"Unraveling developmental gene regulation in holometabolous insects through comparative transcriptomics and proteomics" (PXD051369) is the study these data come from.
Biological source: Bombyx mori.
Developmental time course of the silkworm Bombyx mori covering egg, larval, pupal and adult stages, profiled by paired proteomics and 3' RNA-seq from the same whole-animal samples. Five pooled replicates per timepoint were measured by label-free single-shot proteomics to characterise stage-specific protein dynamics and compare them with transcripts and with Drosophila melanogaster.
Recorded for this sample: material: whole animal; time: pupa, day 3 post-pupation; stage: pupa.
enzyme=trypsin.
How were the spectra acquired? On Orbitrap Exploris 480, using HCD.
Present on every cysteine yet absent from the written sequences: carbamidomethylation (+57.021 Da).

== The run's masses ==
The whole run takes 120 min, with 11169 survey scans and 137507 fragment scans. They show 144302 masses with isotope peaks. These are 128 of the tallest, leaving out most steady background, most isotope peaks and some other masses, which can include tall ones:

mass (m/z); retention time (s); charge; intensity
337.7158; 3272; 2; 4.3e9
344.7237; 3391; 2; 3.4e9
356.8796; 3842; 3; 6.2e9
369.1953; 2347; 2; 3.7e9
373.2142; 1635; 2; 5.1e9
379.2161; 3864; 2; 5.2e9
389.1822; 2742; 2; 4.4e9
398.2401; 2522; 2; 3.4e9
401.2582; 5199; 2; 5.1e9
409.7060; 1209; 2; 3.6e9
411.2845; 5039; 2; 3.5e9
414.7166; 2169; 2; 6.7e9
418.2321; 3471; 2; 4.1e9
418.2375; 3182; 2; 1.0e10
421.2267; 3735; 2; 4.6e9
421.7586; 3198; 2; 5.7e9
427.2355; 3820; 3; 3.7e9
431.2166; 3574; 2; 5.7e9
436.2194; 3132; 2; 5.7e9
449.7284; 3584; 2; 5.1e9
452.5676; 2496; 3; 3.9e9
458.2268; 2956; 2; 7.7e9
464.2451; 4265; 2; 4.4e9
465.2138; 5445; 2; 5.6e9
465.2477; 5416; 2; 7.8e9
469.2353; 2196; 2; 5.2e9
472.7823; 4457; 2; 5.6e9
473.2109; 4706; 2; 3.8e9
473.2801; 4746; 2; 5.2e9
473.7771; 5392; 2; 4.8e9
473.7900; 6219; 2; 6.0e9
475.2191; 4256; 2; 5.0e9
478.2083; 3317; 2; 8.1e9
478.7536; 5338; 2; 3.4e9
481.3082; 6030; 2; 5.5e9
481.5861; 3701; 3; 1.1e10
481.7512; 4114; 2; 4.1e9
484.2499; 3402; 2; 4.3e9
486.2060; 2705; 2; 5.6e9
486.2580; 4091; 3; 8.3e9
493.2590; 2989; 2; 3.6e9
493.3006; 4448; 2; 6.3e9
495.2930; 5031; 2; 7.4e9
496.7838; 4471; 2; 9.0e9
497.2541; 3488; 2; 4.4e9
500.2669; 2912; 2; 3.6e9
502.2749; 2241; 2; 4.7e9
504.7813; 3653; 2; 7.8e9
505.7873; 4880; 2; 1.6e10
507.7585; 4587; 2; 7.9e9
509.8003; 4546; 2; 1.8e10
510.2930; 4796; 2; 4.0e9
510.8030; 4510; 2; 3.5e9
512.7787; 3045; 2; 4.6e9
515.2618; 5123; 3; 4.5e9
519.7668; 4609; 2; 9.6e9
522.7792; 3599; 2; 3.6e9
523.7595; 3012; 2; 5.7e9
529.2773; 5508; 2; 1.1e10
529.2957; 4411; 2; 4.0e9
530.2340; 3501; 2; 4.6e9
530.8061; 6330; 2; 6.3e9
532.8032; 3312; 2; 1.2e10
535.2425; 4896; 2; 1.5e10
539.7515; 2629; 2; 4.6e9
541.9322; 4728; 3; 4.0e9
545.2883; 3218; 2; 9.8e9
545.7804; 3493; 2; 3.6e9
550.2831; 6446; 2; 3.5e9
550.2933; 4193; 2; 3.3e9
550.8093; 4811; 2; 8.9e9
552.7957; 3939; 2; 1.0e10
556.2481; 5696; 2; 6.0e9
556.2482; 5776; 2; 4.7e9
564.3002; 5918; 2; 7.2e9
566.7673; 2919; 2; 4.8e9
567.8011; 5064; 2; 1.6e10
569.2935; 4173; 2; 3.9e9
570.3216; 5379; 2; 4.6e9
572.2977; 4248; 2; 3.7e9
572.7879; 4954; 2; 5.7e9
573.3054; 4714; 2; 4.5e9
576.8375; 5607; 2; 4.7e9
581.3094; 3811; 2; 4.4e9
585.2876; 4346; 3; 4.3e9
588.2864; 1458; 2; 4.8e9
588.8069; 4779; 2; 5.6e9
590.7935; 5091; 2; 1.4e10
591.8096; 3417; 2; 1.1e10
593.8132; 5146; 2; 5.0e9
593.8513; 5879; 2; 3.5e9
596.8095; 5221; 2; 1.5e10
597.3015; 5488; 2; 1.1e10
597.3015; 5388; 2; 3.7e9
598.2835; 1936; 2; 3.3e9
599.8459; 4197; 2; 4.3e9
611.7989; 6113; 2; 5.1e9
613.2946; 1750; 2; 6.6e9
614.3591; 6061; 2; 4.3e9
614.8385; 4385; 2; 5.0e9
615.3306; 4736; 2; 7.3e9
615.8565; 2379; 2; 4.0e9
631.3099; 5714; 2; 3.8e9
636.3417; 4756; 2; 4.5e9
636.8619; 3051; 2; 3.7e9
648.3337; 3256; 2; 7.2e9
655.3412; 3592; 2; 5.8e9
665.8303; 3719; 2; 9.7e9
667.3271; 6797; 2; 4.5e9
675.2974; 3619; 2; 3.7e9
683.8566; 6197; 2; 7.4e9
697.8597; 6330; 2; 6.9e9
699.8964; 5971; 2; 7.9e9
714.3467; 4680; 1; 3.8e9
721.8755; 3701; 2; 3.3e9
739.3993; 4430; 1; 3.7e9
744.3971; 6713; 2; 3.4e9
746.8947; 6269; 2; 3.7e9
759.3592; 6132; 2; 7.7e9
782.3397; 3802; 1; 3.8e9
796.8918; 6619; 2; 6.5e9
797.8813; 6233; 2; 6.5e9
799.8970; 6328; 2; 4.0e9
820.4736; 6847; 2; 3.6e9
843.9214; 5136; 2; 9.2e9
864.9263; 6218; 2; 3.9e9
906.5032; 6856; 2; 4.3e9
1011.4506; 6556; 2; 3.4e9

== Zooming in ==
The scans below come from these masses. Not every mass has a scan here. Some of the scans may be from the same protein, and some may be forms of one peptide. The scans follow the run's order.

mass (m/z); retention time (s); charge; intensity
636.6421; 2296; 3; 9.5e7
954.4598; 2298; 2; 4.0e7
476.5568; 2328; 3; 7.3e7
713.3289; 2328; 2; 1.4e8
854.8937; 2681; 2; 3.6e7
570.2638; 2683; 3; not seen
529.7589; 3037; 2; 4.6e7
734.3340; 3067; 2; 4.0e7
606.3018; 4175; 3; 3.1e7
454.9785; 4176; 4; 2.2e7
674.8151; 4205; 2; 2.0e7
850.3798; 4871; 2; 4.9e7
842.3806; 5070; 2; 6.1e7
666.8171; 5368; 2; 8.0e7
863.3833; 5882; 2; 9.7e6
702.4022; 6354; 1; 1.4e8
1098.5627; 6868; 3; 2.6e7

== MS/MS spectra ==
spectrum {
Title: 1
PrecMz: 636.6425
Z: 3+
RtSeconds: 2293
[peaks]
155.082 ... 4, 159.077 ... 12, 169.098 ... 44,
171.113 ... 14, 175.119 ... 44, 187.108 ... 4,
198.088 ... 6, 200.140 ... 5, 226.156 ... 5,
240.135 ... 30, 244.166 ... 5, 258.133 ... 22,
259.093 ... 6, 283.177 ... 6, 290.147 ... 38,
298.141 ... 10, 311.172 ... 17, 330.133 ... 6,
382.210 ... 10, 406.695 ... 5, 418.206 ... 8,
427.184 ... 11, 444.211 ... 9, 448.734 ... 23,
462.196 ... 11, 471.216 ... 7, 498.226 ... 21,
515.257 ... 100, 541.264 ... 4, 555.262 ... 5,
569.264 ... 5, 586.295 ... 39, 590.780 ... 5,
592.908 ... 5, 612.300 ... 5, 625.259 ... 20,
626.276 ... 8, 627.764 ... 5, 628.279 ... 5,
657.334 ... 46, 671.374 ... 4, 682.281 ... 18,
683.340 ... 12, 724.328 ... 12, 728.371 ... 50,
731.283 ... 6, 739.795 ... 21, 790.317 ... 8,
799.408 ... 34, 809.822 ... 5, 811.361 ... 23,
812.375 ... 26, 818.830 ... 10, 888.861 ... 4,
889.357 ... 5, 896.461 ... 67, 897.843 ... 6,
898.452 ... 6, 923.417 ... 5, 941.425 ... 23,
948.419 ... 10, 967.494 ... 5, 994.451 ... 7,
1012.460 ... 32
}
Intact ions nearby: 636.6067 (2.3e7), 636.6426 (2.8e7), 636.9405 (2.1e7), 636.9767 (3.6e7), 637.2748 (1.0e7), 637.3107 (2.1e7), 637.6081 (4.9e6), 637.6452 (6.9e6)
Peak annotations: y1 = 175.119; y2 = 290.147; y4 = 418.206; y5 = 515.257; y5²⁺ = 258.133; y6 = 586.295; y7 = 657.334; y8 = 728.371; y9 = 799.408; y10 = 896.461; y10²⁺ = 448.734; y11 = 967.494; b2 = 200.140; b4 = 444.211; b6 = 612.300; b7 = 683.340; b8 = 812.375; b8²⁺ = 406.695; b9 = 941.425; b9²⁺ = 471.216; b10 = 1012.460; b11²⁺ = 555.262; b12²⁺ = 590.780; y6-NH3 = 569.264; b3-H2O = 311.172; b4-NH3 = 427.184; b5-NH3 = 498.226; b6-NH3²⁺ = 298.141; b9-H2O = 923.417; b10-H2O = 994.451; internal-AP = 169.098; internal-APA = 240.135; internal-EE = 259.093; internal-AEE = 330.133; internal-PAAAA = 382.210
Sequence: AKEDAPAEEAPAAAAPAGDR (confidence 98%)
Further peaks fit a co-eluting peptide: LGTGTDGENDHSVYGDDR [z=3] - b2 = 171.113; y4 = 462.196; y5 = 625.259; y6 = 724.328; y7 = 811.361; y8 = 948.419

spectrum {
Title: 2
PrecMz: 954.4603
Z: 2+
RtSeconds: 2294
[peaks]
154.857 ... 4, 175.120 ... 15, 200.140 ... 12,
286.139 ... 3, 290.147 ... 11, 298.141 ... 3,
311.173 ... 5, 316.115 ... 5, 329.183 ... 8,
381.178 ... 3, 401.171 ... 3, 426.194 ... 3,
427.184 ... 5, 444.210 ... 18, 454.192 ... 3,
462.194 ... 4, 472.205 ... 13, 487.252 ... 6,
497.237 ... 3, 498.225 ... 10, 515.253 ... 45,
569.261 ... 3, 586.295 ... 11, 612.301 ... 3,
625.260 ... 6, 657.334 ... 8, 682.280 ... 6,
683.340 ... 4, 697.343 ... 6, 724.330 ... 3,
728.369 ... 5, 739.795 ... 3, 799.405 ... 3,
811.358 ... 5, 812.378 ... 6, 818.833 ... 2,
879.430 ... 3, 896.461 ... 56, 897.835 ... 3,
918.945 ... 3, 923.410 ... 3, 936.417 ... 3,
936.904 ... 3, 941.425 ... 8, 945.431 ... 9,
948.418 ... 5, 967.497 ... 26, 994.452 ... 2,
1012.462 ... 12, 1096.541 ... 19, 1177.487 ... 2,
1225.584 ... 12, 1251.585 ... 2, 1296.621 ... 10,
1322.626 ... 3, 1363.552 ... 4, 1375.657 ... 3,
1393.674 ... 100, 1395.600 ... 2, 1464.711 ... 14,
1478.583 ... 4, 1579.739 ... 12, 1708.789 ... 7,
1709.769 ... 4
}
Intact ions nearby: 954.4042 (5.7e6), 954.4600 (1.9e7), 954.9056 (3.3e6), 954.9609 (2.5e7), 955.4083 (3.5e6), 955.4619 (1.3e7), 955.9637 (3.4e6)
Same neutral mass as scan 1, at another charge and at about the same time. The peaks in common include scan 1's y1, y2, y6, y7, y8, y9, y10 and y11.
Peak annotations: y1 = 175.120; y2 = 290.147; y6 = 586.295; y7 = 657.334; y8 = 728.369; y9 = 799.405; y10 = 896.461; y11 = 967.497; y12 = 1096.541; y13 = 1225.584; y14 = 1296.621; y16 = 1464.711; y17 = 1579.739; y18 = 1708.789; y19²⁺ = 918.945; b2 = 200.140; b3 = 329.183; b4 = 444.210; b5 = 515.253; b6 = 612.301; b7 = 683.340; b8 = 812.378; b9 = 941.425; b10 = 1012.462; b13 = 1251.585; b14 = 1322.626; b15 = 1393.674; y10-NH3 = 879.430; b3-H2O = 311.173; b4-NH3 = 427.184; b5-H2O = 497.237; b5-NH3 = 498.225; b9-H2O = 923.410; b10-H2O = 994.452; b15-H2O = 1375.657; a5 = 487.252; internal-PAE = 298.141; internal-EDA = 316.115; internal-AEEA = 401.171
Sequence: AKEDAPAEEAPAAAAPAGDR (confidence 99%)

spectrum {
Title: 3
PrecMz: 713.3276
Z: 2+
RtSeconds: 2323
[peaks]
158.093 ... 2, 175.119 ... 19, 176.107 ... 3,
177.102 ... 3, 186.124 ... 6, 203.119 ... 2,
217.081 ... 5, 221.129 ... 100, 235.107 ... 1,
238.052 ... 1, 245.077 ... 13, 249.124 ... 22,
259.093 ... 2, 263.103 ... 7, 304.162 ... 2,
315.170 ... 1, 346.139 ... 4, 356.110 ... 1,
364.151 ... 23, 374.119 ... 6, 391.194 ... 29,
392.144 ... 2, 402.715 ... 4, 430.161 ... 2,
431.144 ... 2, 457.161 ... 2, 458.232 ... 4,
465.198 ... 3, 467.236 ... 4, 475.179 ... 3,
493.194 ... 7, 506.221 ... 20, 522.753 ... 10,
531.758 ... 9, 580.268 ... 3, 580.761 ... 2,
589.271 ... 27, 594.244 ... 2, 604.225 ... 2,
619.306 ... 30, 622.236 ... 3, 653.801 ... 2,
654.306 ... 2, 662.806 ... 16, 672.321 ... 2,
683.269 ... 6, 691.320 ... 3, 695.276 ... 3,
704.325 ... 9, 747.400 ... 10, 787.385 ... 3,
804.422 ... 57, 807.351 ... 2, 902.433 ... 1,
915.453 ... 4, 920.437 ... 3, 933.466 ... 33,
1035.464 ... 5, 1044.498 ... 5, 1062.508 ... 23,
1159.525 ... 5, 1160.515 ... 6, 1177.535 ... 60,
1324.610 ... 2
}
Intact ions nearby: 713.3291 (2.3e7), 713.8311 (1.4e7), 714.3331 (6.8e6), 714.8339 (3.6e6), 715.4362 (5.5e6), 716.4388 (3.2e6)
Peak annotations: y1 = 175.119; y2 = 304.162; y3 = 391.194; y4 = 506.221; y5 = 619.306; y6 = 747.400; y7 = 804.422; y7²⁺ = 402.715; y8 = 933.466; y8²⁺ = 467.236; y9 = 1062.508; y9²⁺ = 531.758; y10 = 1177.535; y10²⁺ = 589.271; y11 = 1324.610; y11²⁺ = 662.806; b2 = 249.124; b3 = 364.151; b4 = 493.194; b5 = 622.236; b7 = 807.351; b8 = 920.437; b9 = 1035.464; y1-NH3 = 158.093; y8-H2O = 915.453; y8-H2O²⁺ = 458.232; y9-H2O = 1044.498; y9-H2O²⁺ = 522.753; y10-H2O = 1159.525; y10-NH3 = 1160.515; y10-H2O²⁺ = 580.268; y10-NH3²⁺ = 580.761; y11-H2O²⁺ = 653.801; b3-H2O = 346.139; b4-H2O = 475.179; b5-H2O = 604.225; b8-H2O = 902.433; a2 = 221.129; a4 = 465.198; a5 = 594.244; parent-H2O²⁺ = 704.325; internal-GK = 186.124; internal-SE = 217.081; internal-FD-CO = 235.107; internal-DE = 245.077; internal-EE = 259.093; internal-FD = 263.103; internal-DEE-H2O = 356.110; internal-DEE = 374.119; internal-FDE = 392.144; internal-DEEG = 431.144; y11-H2O²⁺+i = 654.306
Sequence: TFDEEGKIDSER (confidence 99%)

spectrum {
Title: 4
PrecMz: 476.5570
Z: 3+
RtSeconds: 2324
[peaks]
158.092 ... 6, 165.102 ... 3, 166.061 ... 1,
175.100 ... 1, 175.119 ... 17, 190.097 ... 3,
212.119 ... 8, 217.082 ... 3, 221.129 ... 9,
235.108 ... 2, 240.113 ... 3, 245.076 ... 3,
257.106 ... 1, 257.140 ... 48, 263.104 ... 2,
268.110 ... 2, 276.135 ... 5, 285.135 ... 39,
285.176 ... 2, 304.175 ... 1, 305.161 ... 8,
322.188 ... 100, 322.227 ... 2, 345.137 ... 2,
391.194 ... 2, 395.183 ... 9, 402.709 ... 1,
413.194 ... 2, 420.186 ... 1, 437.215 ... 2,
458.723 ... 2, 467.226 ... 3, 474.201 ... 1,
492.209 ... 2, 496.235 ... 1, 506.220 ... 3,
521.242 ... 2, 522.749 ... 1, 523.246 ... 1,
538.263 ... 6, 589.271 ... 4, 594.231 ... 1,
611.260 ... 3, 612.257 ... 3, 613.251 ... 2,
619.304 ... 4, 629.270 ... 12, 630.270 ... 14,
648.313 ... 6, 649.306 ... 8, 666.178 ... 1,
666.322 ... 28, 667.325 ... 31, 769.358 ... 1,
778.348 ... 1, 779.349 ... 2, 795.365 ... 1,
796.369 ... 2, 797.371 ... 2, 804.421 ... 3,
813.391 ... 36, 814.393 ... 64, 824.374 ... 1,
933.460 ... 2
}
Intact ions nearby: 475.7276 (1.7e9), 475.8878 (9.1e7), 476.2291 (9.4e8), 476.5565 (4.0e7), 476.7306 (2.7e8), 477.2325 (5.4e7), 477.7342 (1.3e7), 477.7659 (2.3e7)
Peak annotations: y1 = 175.119; y3 = 391.194; y4 = 506.220; y5 = 619.304; y7 = 804.421; y7²⁺ = 402.709; y8 = 933.460; y10²⁺ = 589.271; y1-NH3 = 158.092; y8-NH3²⁺ = 458.723; y9-H2O²⁺ = 522.749; y9-NH3²⁺ = 523.246; a2 = 221.129
Sequence: TFDEEGKIDSER picked at isotope +2 (confidence 90%)

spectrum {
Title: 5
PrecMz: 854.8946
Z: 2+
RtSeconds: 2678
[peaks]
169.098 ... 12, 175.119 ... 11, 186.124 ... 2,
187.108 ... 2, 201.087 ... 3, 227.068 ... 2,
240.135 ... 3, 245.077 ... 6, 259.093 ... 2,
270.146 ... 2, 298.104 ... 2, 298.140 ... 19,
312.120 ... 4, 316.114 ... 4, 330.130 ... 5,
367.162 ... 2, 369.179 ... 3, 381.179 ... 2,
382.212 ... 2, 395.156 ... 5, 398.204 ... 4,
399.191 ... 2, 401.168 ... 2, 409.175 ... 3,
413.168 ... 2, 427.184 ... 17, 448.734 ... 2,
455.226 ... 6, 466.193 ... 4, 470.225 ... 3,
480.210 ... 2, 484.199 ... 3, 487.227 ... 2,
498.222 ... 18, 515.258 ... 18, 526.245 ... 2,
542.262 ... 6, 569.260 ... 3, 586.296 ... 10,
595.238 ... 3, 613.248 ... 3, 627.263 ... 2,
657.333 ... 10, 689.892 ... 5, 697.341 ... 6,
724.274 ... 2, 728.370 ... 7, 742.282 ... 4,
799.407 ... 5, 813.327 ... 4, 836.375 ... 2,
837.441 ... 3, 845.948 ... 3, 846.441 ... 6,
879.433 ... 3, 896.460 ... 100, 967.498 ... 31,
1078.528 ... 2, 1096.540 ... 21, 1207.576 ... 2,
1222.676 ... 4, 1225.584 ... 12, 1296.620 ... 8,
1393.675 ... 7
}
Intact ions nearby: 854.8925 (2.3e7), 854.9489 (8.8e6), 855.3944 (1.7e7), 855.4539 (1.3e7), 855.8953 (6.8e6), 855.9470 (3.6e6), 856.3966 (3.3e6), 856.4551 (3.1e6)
Relative to scan 1, this peptide measures about 199.13 Da lighter. The peaks in common include scan 1's y5, y6, y7, y8, y9, y10, y10²⁺ and y11. Shifted by that mass: that scan's b4 to 245.077 (b2 here), b6 to 413.168 (b4 here), b8 to 613.248 (b6 here), b10 to 813.327 (b8 here).
Peak annotations: y1 = 175.119; y5 = 515.258; y6 = 586.296; y7 = 657.333; y8 = 728.370; y9 = 799.407; y10 = 896.460; y10²⁺ = 448.734; y11 = 967.498; y12 = 1096.540; y13 = 1225.584; y14 = 1296.620; y15 = 1393.675; y15²⁺ = 697.341; b2 = 245.077; b3 = 316.114; b4 = 413.168; b6 = 613.248; b8 = 813.327; y10-NH3 = 879.433; y12-H2O = 1078.528; y13-H2O = 1207.576; b2-H2O = 227.068; b3-H2O = 298.104; b4-H2O = 395.156; b5-H2O = 466.193; b6-H2O = 595.238; b7-H2O = 724.274; internal-AP = 169.098; internal-AE = 201.087; internal-APA = 240.135; internal-EE = 259.093; internal-PAE = 298.140; internal-AEE-H2O = 312.120; internal-AEE = 330.130; internal-APAE = 369.179; internal-PAAAA = 382.212; internal-AEEA = 401.168; internal-PAEE = 427.184; internal-PAEEA = 498.222
Sequence: EDAPAEEAPAAAAPAGDR (confidence 99%)

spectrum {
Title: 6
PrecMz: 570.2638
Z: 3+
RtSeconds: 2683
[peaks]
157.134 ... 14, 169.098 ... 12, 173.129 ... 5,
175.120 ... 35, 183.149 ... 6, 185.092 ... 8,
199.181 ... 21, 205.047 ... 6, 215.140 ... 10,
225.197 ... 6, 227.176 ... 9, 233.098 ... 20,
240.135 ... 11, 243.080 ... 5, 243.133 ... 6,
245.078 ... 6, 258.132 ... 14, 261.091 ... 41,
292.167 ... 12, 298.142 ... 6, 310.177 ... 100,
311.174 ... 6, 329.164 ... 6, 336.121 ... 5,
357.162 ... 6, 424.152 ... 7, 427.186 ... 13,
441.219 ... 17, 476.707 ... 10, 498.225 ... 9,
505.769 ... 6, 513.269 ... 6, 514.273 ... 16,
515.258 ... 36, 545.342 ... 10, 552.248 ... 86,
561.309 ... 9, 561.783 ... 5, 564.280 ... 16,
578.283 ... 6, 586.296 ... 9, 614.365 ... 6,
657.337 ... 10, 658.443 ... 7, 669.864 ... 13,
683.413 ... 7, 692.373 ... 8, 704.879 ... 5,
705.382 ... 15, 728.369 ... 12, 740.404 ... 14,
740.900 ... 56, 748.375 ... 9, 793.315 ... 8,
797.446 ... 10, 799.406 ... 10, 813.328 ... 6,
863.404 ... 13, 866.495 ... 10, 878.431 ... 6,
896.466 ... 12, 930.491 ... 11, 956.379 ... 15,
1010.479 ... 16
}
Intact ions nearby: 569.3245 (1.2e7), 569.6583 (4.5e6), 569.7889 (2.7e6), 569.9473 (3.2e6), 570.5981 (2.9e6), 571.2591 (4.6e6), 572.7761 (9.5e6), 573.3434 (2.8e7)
The same neutral mass as scan 5, in a different charge state and at about the same time. Recurring here: that scan's b8, y1, y5, y6, y7, y8, y9 and y10.
Peak annotations: y1 = 175.120; y5 = 515.258; y5²⁺ = 258.132; y6 = 586.296; y7 = 657.337; y8 = 728.369; y9 = 799.406; y10 = 896.466; b2 = 245.078; b8 = 813.328
Sequence: EDAPAEEAPAAAAPAGDR (confidence 90%)

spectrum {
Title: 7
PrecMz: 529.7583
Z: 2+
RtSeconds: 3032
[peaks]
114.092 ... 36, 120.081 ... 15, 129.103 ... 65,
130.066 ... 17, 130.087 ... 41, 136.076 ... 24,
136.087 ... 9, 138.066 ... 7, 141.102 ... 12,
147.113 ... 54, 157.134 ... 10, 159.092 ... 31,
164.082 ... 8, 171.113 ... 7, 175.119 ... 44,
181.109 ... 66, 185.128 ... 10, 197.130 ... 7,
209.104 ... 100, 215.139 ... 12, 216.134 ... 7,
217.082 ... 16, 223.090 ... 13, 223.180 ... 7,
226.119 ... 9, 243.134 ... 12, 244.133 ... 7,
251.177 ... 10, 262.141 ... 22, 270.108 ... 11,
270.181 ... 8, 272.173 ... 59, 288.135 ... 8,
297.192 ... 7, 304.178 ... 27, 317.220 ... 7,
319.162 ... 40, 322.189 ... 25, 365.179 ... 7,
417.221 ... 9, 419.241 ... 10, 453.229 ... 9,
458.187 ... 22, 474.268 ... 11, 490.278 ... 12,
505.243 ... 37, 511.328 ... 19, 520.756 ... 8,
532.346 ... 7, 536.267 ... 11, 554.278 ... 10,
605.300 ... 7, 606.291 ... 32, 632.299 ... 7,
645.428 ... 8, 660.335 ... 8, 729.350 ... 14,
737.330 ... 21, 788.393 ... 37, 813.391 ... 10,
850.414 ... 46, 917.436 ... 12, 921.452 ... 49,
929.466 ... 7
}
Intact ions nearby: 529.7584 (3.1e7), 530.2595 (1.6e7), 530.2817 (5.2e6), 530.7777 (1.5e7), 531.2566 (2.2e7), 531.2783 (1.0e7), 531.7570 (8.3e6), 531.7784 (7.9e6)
Peak annotations: y1 = 147.113; y2 = 262.141; y3 = 319.162; y4 = 505.243; y5 = 606.291; y6 = 737.330; y7 = 850.414; y8 = 921.452; b2 = 209.104; b3 = 322.189; b4 = 453.229; b5 = 554.278; y1-H2O = 129.103; y1-NH3 = 130.087; y2-H2O = 244.133; b3-H2O = 304.178; b5-H2O = 536.267; a2 = 181.109; parent-H2O²⁺ = 520.756; internal-AL-CO = 157.134; internal-AL = 185.128; internal-TW = 288.135; internal-ALMT = 417.221; Imm-W = 159.092
Sequence: HALMTWGDK (confidence 99%)

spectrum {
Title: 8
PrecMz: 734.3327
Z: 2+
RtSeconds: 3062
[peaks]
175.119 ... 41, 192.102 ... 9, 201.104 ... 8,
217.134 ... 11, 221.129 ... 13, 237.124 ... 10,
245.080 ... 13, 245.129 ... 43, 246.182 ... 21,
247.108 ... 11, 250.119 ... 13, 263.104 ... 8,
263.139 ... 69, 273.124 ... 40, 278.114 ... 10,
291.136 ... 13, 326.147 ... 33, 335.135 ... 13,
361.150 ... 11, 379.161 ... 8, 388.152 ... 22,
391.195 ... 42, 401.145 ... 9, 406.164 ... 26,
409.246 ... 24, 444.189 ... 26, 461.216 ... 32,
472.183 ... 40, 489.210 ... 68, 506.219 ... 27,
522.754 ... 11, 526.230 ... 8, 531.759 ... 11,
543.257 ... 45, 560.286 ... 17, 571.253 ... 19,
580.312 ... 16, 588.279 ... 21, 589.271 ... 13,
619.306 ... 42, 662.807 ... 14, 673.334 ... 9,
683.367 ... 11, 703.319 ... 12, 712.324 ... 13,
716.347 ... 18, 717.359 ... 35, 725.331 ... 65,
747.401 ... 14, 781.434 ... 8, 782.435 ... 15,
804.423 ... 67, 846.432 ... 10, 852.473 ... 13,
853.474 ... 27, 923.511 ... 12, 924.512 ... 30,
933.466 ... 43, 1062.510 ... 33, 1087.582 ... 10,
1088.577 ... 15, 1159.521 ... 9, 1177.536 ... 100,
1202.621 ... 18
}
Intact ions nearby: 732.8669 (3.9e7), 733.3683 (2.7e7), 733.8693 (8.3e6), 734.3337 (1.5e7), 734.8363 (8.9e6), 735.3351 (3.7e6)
Relative to scan 3, the neutral mass is about 42.01 Da heavier. The peaks in common include that scan's y6, y7, y8, y9, y9²⁺, y10, y10²⁺ and y11²⁺. Moved by the same mass: that scan's b2 to 291.136, b3 to 406.164.
Peak annotations: y1 = 175.119; y3 = 391.195; y4 = 506.219; y5 = 619.306; y6 = 747.401; y7 = 804.423; y8 = 933.466; y9 = 1062.510; y9²⁺ = 531.759; y10 = 1177.536; y10²⁺ = 589.271; y11²⁺ = 662.807; b2 = 291.136; b3 = 406.164; y9-H2O²⁺ = 522.754; y10-H2O = 1159.521; b2-H2O = 273.124; b3-H2O = 388.152; a2 = 263.139; parent-H2O²⁺ = 725.331; internal-DE = 245.080; internal-FD = 263.104
Sequence: (ac)-TFDEEGKIDSER (confidence 80%); else other (confidence 20%)

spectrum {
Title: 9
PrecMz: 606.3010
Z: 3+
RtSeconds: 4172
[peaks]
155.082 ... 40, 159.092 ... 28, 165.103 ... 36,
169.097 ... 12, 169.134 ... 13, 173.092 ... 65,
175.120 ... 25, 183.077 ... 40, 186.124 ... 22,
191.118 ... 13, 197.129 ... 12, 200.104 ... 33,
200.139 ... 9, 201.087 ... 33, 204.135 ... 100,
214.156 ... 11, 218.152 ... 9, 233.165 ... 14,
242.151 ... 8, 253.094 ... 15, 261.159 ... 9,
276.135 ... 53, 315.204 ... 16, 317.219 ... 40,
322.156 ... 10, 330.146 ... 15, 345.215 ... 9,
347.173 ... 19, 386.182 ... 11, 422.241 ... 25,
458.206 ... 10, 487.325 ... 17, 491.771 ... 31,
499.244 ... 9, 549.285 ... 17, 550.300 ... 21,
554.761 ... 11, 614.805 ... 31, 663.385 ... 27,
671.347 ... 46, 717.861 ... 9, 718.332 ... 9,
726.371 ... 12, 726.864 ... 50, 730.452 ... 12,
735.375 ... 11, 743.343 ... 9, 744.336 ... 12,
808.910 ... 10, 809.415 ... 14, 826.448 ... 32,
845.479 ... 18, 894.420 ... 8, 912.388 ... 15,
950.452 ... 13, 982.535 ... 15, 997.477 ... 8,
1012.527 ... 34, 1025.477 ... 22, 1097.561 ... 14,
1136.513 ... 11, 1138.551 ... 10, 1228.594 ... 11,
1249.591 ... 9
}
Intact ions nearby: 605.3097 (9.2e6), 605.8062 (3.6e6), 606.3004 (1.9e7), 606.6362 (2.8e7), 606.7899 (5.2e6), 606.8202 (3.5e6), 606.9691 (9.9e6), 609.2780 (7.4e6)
Peak annotations: y2 = 204.135; y3 = 317.219; y5 = 487.325; y7 = 730.452; y8 = 845.479; y9 = 982.535; y9²⁺ = 491.771; y10 = 1097.561; y10²⁺ = 549.285; y11 = 1228.594; y11²⁺ = 614.805; y12²⁺ = 671.347; y13²⁺ = 735.375; y14²⁺ = 808.910; b2 = 201.087; y2-H2O = 186.124; y13-H2O²⁺ = 726.371; y13-NH3²⁺ = 726.864; b2-H2O = 183.077; b3-H2O = 330.146; b4-H2O = 458.206; a2 = 173.092; internal-QL-CO = 214.156; internal-QL = 242.151; internal-DH = 253.094; internal-FQ = 276.135; internal-AFQ = 347.173; y14²⁺+i = 809.415
Sequence: EAFQLMDHDKDGIIGK (confidence 99%)

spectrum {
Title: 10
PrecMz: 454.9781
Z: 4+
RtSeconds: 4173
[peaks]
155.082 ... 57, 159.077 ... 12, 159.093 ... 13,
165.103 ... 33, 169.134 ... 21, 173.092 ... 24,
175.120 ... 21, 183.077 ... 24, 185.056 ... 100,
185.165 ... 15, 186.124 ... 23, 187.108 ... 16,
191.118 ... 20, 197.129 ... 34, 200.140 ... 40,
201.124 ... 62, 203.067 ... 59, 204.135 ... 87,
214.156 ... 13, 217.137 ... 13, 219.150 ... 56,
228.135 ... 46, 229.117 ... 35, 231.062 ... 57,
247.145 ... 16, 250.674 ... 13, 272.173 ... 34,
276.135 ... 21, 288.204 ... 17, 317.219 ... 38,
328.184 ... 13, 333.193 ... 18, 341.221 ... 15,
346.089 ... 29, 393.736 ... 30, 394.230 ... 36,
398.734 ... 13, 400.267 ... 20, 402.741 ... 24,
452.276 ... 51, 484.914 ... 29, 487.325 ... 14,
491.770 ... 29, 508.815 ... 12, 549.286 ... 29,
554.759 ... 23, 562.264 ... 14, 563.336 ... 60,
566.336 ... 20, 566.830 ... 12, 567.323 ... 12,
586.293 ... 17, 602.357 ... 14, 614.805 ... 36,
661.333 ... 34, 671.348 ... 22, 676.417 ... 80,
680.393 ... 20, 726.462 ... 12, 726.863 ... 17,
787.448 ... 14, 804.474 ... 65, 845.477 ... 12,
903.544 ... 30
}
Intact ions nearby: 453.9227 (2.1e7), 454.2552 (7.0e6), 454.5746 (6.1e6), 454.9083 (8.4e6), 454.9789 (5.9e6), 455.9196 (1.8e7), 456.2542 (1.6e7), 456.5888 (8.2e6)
Same neutral mass as scan 9, at another charge and at about the same time. The peaks in common include that scan's y2, y3, y5, y8, y9²⁺, y10²⁺, y11²⁺ and y12²⁺.
Peak annotations: y2 = 204.135; y3 = 317.219; y5 = 487.325; y6 = 602.357; y8 = 845.477; y9²⁺ = 491.770; y9³⁺ = 328.184; y10²⁺ = 549.286; y11²⁺ = 614.805; y12²⁺ = 671.348; y2-H2O = 186.124; y2-NH3 = 187.108; y13-NH3²⁺ = 726.863; b2-H2O = 183.077; a2 = 173.092
Sequence: EAFQLMDHDKDGIIGK (confidence 99%)
Further peaks fit a co-eluting peptide: DDDIVQLYKPR [z=3] - y1 = 175.120; b2 = 231.062; y2 = 272.173; b3 = 346.089; y3 = 400.267; y4 = 563.336; y5 = 676.417; y6 = 804.474; y7 = 903.544

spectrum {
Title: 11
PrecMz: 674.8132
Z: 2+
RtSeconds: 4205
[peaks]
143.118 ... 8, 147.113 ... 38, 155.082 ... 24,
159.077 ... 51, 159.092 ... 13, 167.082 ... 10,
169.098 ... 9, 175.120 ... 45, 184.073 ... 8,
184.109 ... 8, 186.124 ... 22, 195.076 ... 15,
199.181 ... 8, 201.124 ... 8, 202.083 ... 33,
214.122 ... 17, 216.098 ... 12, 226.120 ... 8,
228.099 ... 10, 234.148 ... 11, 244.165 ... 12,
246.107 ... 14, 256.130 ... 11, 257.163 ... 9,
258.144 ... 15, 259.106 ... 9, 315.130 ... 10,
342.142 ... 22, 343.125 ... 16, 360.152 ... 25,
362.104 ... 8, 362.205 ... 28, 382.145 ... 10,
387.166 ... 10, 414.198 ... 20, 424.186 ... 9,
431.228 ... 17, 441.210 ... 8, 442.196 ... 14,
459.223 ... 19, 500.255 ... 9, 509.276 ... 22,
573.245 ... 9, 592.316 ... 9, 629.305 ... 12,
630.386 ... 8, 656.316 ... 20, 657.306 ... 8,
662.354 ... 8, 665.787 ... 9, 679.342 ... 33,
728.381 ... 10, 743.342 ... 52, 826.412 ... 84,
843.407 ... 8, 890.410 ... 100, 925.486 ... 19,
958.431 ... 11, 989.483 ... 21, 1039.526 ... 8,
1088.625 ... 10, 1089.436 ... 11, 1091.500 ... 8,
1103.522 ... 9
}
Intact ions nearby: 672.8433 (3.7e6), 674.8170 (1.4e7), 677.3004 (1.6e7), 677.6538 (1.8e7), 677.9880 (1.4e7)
Peak annotations: y1 = 147.113; y3 = 362.205; y4 = 509.276; y5 = 656.316; y6 = 743.342; y7 = 890.410; y8 = 989.483; y9 = 1103.522; b2 = 159.077; b3 = 246.107; b4 = 360.152; b5 = 459.223; y2-H2O = 257.163; y2-NH3 = 258.144; y6-CH4SO = 679.342; y7-CH4SO = 826.412; y8-CH4SO = 925.486; y9-CH4SO = 1039.526; b3-H2O = 228.099; b4-H2O = 342.142; b4-NH3 = 343.125; b5-H2O = 441.210; b5-NH3 = 442.196; a5 = 431.228; internal-SN-H2O = 184.073; internal-SN = 202.083; internal-SQ = 216.098; internal-GSN = 259.106; internal-FSM(ox) = 382.145
Sequence: TGSNVFSM(ox)FSQK (confidence 99%)

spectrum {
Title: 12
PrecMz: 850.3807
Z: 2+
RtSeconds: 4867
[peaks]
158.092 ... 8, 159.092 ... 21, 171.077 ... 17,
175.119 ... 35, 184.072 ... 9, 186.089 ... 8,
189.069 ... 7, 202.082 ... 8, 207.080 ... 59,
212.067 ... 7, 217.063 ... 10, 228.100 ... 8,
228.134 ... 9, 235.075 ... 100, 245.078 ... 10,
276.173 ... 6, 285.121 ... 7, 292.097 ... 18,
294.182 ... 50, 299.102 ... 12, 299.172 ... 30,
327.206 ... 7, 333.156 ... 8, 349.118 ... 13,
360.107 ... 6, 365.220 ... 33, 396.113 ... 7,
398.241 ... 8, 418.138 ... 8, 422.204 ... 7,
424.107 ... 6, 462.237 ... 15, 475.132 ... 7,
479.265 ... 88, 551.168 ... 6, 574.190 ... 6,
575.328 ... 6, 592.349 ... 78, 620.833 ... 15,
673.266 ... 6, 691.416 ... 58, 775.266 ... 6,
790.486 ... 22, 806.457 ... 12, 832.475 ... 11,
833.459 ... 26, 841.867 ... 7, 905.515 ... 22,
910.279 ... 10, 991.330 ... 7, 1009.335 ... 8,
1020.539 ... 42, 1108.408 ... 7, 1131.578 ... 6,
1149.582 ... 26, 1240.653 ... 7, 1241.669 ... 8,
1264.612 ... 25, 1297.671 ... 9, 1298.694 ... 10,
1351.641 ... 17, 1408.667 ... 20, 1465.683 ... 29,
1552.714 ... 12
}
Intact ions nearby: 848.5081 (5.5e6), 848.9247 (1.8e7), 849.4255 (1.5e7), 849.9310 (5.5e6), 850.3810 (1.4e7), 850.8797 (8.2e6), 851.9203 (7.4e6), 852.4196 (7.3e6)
Peak annotations: y2 = 294.182; y3 = 365.220; y4 = 479.265; y5 = 592.349; y6 = 691.416; y7 = 790.486; y8 = 905.515; y9 = 1020.539; y10 = 1149.582; y11 = 1264.612; y12 = 1351.641; y13 = 1408.667; y14 = 1465.683; y15 = 1552.714; b2 = 235.075; b3 = 292.097; b4 = 349.118; b9 = 910.279; b10 = 1009.335; b11 = 1108.408; y2-H2O = 276.173; y4-NH3 = 462.237; y5-NH3 = 575.328; y10-H2O = 1131.578; b2-CH4SO = 171.077; b2-H2O = 217.063; b3-CH4SO = 228.100; b4-CH4SO = 285.121; b5-H2O = 418.138; b10-H2O = 991.330; a2 = 207.080; parent-NH3²⁺ = 841.867; internal-NA-CO = 158.092; internal-SGG-H2O = 184.072; internal-NA = 186.089; internal-SGG = 202.082; internal-IN = 228.134; internal-DE = 245.078; internal-INA = 299.172; internal-VIN = 327.206; internal-NAF = 333.156; internal-DED = 360.107; internal-VINA = 398.241; internal-DEDD = 475.132
Sequence: M(ox)SGGSDEDDVVINAFK (confidence 99%)

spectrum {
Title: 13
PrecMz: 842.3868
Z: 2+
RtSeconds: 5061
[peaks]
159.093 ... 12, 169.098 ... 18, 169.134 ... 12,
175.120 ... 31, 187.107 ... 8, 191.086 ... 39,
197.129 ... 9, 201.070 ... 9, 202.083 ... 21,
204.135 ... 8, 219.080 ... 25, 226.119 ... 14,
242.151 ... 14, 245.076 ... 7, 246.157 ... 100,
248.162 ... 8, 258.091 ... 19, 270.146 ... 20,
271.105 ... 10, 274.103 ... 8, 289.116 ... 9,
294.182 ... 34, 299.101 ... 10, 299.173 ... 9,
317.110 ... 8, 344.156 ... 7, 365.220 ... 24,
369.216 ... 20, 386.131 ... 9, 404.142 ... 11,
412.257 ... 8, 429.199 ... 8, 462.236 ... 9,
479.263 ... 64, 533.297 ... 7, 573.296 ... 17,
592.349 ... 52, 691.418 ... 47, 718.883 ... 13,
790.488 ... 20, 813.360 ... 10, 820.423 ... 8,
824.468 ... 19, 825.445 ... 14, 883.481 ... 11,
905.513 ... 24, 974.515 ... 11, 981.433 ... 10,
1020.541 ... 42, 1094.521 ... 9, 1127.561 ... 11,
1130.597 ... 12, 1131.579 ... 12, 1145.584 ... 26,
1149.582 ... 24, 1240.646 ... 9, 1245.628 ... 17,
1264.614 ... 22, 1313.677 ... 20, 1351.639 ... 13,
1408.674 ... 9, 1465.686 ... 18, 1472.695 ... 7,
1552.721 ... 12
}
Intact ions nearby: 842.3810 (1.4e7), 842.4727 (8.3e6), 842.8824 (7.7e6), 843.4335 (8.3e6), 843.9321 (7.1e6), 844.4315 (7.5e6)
Relative to scan 12, the neutral mass is about 15.99 Da lighter. Recurring here: scan 12's y8, y9, y10, y11, y12, y13, y14 and y15. Shifted by that mass: that scan's b2 to 219.080.
Peak annotations: y2 = 294.182; y3 = 365.220; y4 = 479.263; y5 = 592.349; y6 = 691.418; y7 = 790.488; y8 = 905.513; y9 = 1020.541; y10 = 1149.582; y11 = 1264.614; y12 = 1351.639; y13 = 1408.674; y14 = 1465.686; y15 = 1552.721; b2 = 219.080; y4-NH3 = 462.236; y10-H2O = 1131.579; b2-H2O = 201.070; b3-H2O = 258.091; a2 = 191.086; internal-SGG = 202.083; internal-DE = 245.076; internal-SGGS = 289.116; internal-INA = 299.173; internal-GGSD = 317.110; internal-DDVV = 429.199
Sequence: MSGGSDEDDVVINAFK (confidence 90%)

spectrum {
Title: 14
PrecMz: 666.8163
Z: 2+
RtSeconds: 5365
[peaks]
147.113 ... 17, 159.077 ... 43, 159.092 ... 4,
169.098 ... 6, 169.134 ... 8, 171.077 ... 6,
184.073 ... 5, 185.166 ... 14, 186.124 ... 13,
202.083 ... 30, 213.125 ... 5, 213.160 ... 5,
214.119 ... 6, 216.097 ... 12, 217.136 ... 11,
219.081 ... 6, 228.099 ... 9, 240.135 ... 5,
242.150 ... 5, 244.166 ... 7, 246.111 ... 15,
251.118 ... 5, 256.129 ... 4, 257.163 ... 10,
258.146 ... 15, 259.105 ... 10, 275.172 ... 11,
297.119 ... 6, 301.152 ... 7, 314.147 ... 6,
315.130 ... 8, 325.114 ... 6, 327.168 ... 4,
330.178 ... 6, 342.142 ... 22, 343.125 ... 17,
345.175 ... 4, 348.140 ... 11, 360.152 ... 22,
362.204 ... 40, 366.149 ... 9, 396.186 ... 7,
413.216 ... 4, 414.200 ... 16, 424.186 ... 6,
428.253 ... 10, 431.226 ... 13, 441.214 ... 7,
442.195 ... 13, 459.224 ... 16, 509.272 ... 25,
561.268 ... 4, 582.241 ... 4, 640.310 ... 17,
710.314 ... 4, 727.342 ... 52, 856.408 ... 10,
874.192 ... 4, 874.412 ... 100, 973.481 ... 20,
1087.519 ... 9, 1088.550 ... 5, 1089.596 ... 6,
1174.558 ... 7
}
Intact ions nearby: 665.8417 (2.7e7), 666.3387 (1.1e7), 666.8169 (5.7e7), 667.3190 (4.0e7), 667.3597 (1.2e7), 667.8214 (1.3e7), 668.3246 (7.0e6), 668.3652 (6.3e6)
Relative to scan 11, the neutral mass is about 15.99 Da lighter. The peaks in common include scan 11's b2, b3, b4, b5, y1, y3 and y4. Shifted by that mass: scan 11's y5 to 640.310, y6 to 727.342, y7 to 874.412, y8 to 973.481, y9 to 1087.519.
Peak annotations: y1 = 147.113; y2 = 275.172; y3 = 362.204; y4 = 509.272; y5 = 640.310; y6 = 727.342; y7 = 874.412; y8 = 973.481; y9 = 1087.519; y10 = 1174.558; b2 = 159.077; b3 = 246.111; b4 = 360.152; b5 = 459.224; y2-H2O = 257.163; y2-NH3 = 258.146; y3-NH3 = 345.175; y6-NH3 = 710.314; y7-H2O = 856.408; b3-H2O = 228.099; b4-H2O = 342.142; b4-NH3 = 343.125; b5-H2O = 441.214; b5-NH3 = 442.195; a5 = 431.226; internal-SN-H2O = 184.073; internal-NV-CO = 186.124; internal-SN = 202.083; internal-NV = 214.119; internal-SQ = 216.097; internal-SM = 219.081; internal-GSN = 259.105; internal-SNV = 301.152; internal-FSM-H2O = 348.140; internal-FSM = 366.149
Sequence: TGSNVFSMFSQK (confidence 99%)

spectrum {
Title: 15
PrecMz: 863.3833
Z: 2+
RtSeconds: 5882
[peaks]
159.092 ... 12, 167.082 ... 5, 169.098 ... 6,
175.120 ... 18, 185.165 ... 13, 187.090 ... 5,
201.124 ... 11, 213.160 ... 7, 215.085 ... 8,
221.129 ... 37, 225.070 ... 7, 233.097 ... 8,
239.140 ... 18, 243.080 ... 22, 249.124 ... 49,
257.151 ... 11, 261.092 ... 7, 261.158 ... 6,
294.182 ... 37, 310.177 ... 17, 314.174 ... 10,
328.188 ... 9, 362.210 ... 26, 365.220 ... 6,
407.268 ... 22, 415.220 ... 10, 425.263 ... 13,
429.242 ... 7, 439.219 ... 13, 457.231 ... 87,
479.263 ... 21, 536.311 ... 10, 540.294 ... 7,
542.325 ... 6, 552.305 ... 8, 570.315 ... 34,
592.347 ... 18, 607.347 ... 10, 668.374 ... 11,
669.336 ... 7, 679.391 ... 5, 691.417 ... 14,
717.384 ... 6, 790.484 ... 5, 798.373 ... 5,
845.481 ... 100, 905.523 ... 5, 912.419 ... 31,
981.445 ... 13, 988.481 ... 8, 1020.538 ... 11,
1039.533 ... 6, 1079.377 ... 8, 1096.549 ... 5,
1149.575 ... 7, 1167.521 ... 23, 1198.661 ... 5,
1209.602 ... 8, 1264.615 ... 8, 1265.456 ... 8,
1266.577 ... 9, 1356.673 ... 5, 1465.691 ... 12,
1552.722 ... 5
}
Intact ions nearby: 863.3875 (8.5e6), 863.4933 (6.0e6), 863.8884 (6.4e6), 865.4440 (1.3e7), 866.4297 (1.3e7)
Against scan 13, the neutral mass is about 41.99 Da heavier. The peaks in common include scan 13's y6, y7, y8, y9, y10, y11, y14 and y15.
Peak annotations: y2 = 294.182; y3 = 365.220; y4 = 479.263; y5 = 592.347; y6 = 691.417; y7 = 790.484; y8 = 905.523; y9 = 1020.538; y10 = 1149.575; y11 = 1264.615; y14 = 1465.691; y15 = 1552.722; b2 = 261.092; b2-H2O = 243.080; a2 = 233.097
Sequence: (ac)-MSGGSDEDDVVINAFK (confidence 85%); else other (confidence 15%)

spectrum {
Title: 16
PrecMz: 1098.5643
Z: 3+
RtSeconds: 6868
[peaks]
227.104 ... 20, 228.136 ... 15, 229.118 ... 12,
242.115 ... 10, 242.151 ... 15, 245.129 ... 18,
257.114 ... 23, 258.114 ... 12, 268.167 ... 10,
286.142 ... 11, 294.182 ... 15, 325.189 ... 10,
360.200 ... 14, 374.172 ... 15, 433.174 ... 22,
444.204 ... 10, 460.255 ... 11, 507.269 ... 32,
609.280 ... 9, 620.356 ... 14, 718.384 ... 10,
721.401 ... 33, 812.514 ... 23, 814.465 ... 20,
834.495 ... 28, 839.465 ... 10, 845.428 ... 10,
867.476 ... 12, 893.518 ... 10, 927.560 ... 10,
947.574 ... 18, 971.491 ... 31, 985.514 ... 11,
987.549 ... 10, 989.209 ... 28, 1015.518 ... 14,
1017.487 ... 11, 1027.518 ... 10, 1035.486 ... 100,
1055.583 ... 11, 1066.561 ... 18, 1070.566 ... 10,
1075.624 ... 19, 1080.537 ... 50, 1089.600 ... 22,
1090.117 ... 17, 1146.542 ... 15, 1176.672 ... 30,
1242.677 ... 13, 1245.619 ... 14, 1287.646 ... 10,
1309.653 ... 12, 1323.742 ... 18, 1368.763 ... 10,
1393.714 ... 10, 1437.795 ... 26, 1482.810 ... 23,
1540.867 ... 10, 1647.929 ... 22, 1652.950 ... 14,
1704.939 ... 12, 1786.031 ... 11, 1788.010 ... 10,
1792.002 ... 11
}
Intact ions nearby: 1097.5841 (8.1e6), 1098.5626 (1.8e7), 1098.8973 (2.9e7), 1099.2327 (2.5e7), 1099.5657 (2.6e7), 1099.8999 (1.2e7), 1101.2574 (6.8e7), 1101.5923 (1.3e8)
Peak annotations: y3 = 360.200; y4 = 507.269; y5 = 620.356; y6 = 721.401; y7 = 834.495; y8 = 947.574; y9 = 1075.624; y10 = 1176.672; y11 = 1323.742; y12 = 1437.795; y14 = 1647.929; y15 = 1704.939; y16 = 1792.002; b10 = 1146.542; b11 = 1245.619; y24-H2O²⁺ = 1309.653; internal-SGP = 242.115; internal-GPI = 268.167; internal-VGE = 286.142; internal-PIN = 325.189
Sequence: LASEKELDEMVGEASGPINFTQLLTLFANR (confidence 99%)

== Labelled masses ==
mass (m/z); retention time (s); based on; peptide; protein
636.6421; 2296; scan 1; AKEDAPAEEAPAAAAPAGDR; Myosin regulatory light chain 2 (Q1HPS0)
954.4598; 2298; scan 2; AKEDAPAEEAPAAAAPAGDR; Myosin regulatory light chain 2 (Q1HPS0)
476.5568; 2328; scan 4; TFDEEGKIDSER picked at isotope +2; Myosin regulatory light chain 2 (Q1HPS0)
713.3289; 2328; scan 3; TFDEEGKIDSER; Myosin regulatory light chain 2 (Q1HPS0)
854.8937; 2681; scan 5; EDAPAEEAPAAAAPAGDR; Myosin regulatory light chain 2 (Q1HPS0)
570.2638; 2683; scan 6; EDAPAEEAPAAAAPAGDR; Myosin regulatory light chain 2 (Q1HPS0)
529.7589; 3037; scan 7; HALMTWGDK; Myosin regulatory light chain 2 (Q1HPS0)
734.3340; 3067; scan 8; (ac)-TFDEEGKIDSER (uncertain); Myosin regulatory light chain 2 (Q1HPS0), if the peptide is right
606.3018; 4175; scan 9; EAFQLMDHDKDGIIGK; Myosin regulatory light chain 2 (Q1HPS0)
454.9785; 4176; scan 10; EAFQLMDHDKDGIIGK; Myosin regulatory light chain 2 (Q1HPS0)
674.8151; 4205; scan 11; TGSNVFSM(ox)FSQK; Myosin regulatory light chain 2 (Q1HPS0)
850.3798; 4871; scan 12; M(ox)SGGSDEDDVVINAFK; Myosin regulatory light chain 2 (Q1HPS0)
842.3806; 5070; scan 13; MSGGSDEDDVVINAFK; Myosin regulatory light chain 2 (Q1HPS0)
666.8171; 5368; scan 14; TGSNVFSMFSQK; Myosin regulatory light chain 2 (Q1HPS0)
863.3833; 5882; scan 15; (ac)-MSGGSDEDDVVINAFK; Myosin regulatory light chain 2 (Q1HPS0)
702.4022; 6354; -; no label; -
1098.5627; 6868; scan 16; LASEKELDEMVGEASGPINFTQLLTLFANR; Myosin regulatory light chain 2 (Q1HPS0)

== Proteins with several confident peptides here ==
- Scans 1, 2, 3, 4, 5, 6, 7, 9, 10, 11, 12, 13, 14, 15 and 16: 8 peptides of Myosin regulatory light chain 2 (Q1HPS0). These scans cover residues 13-32, 44-55, 62-77, 90-147 and 150-158 of its 201 residues. Scan 8 may belong here too.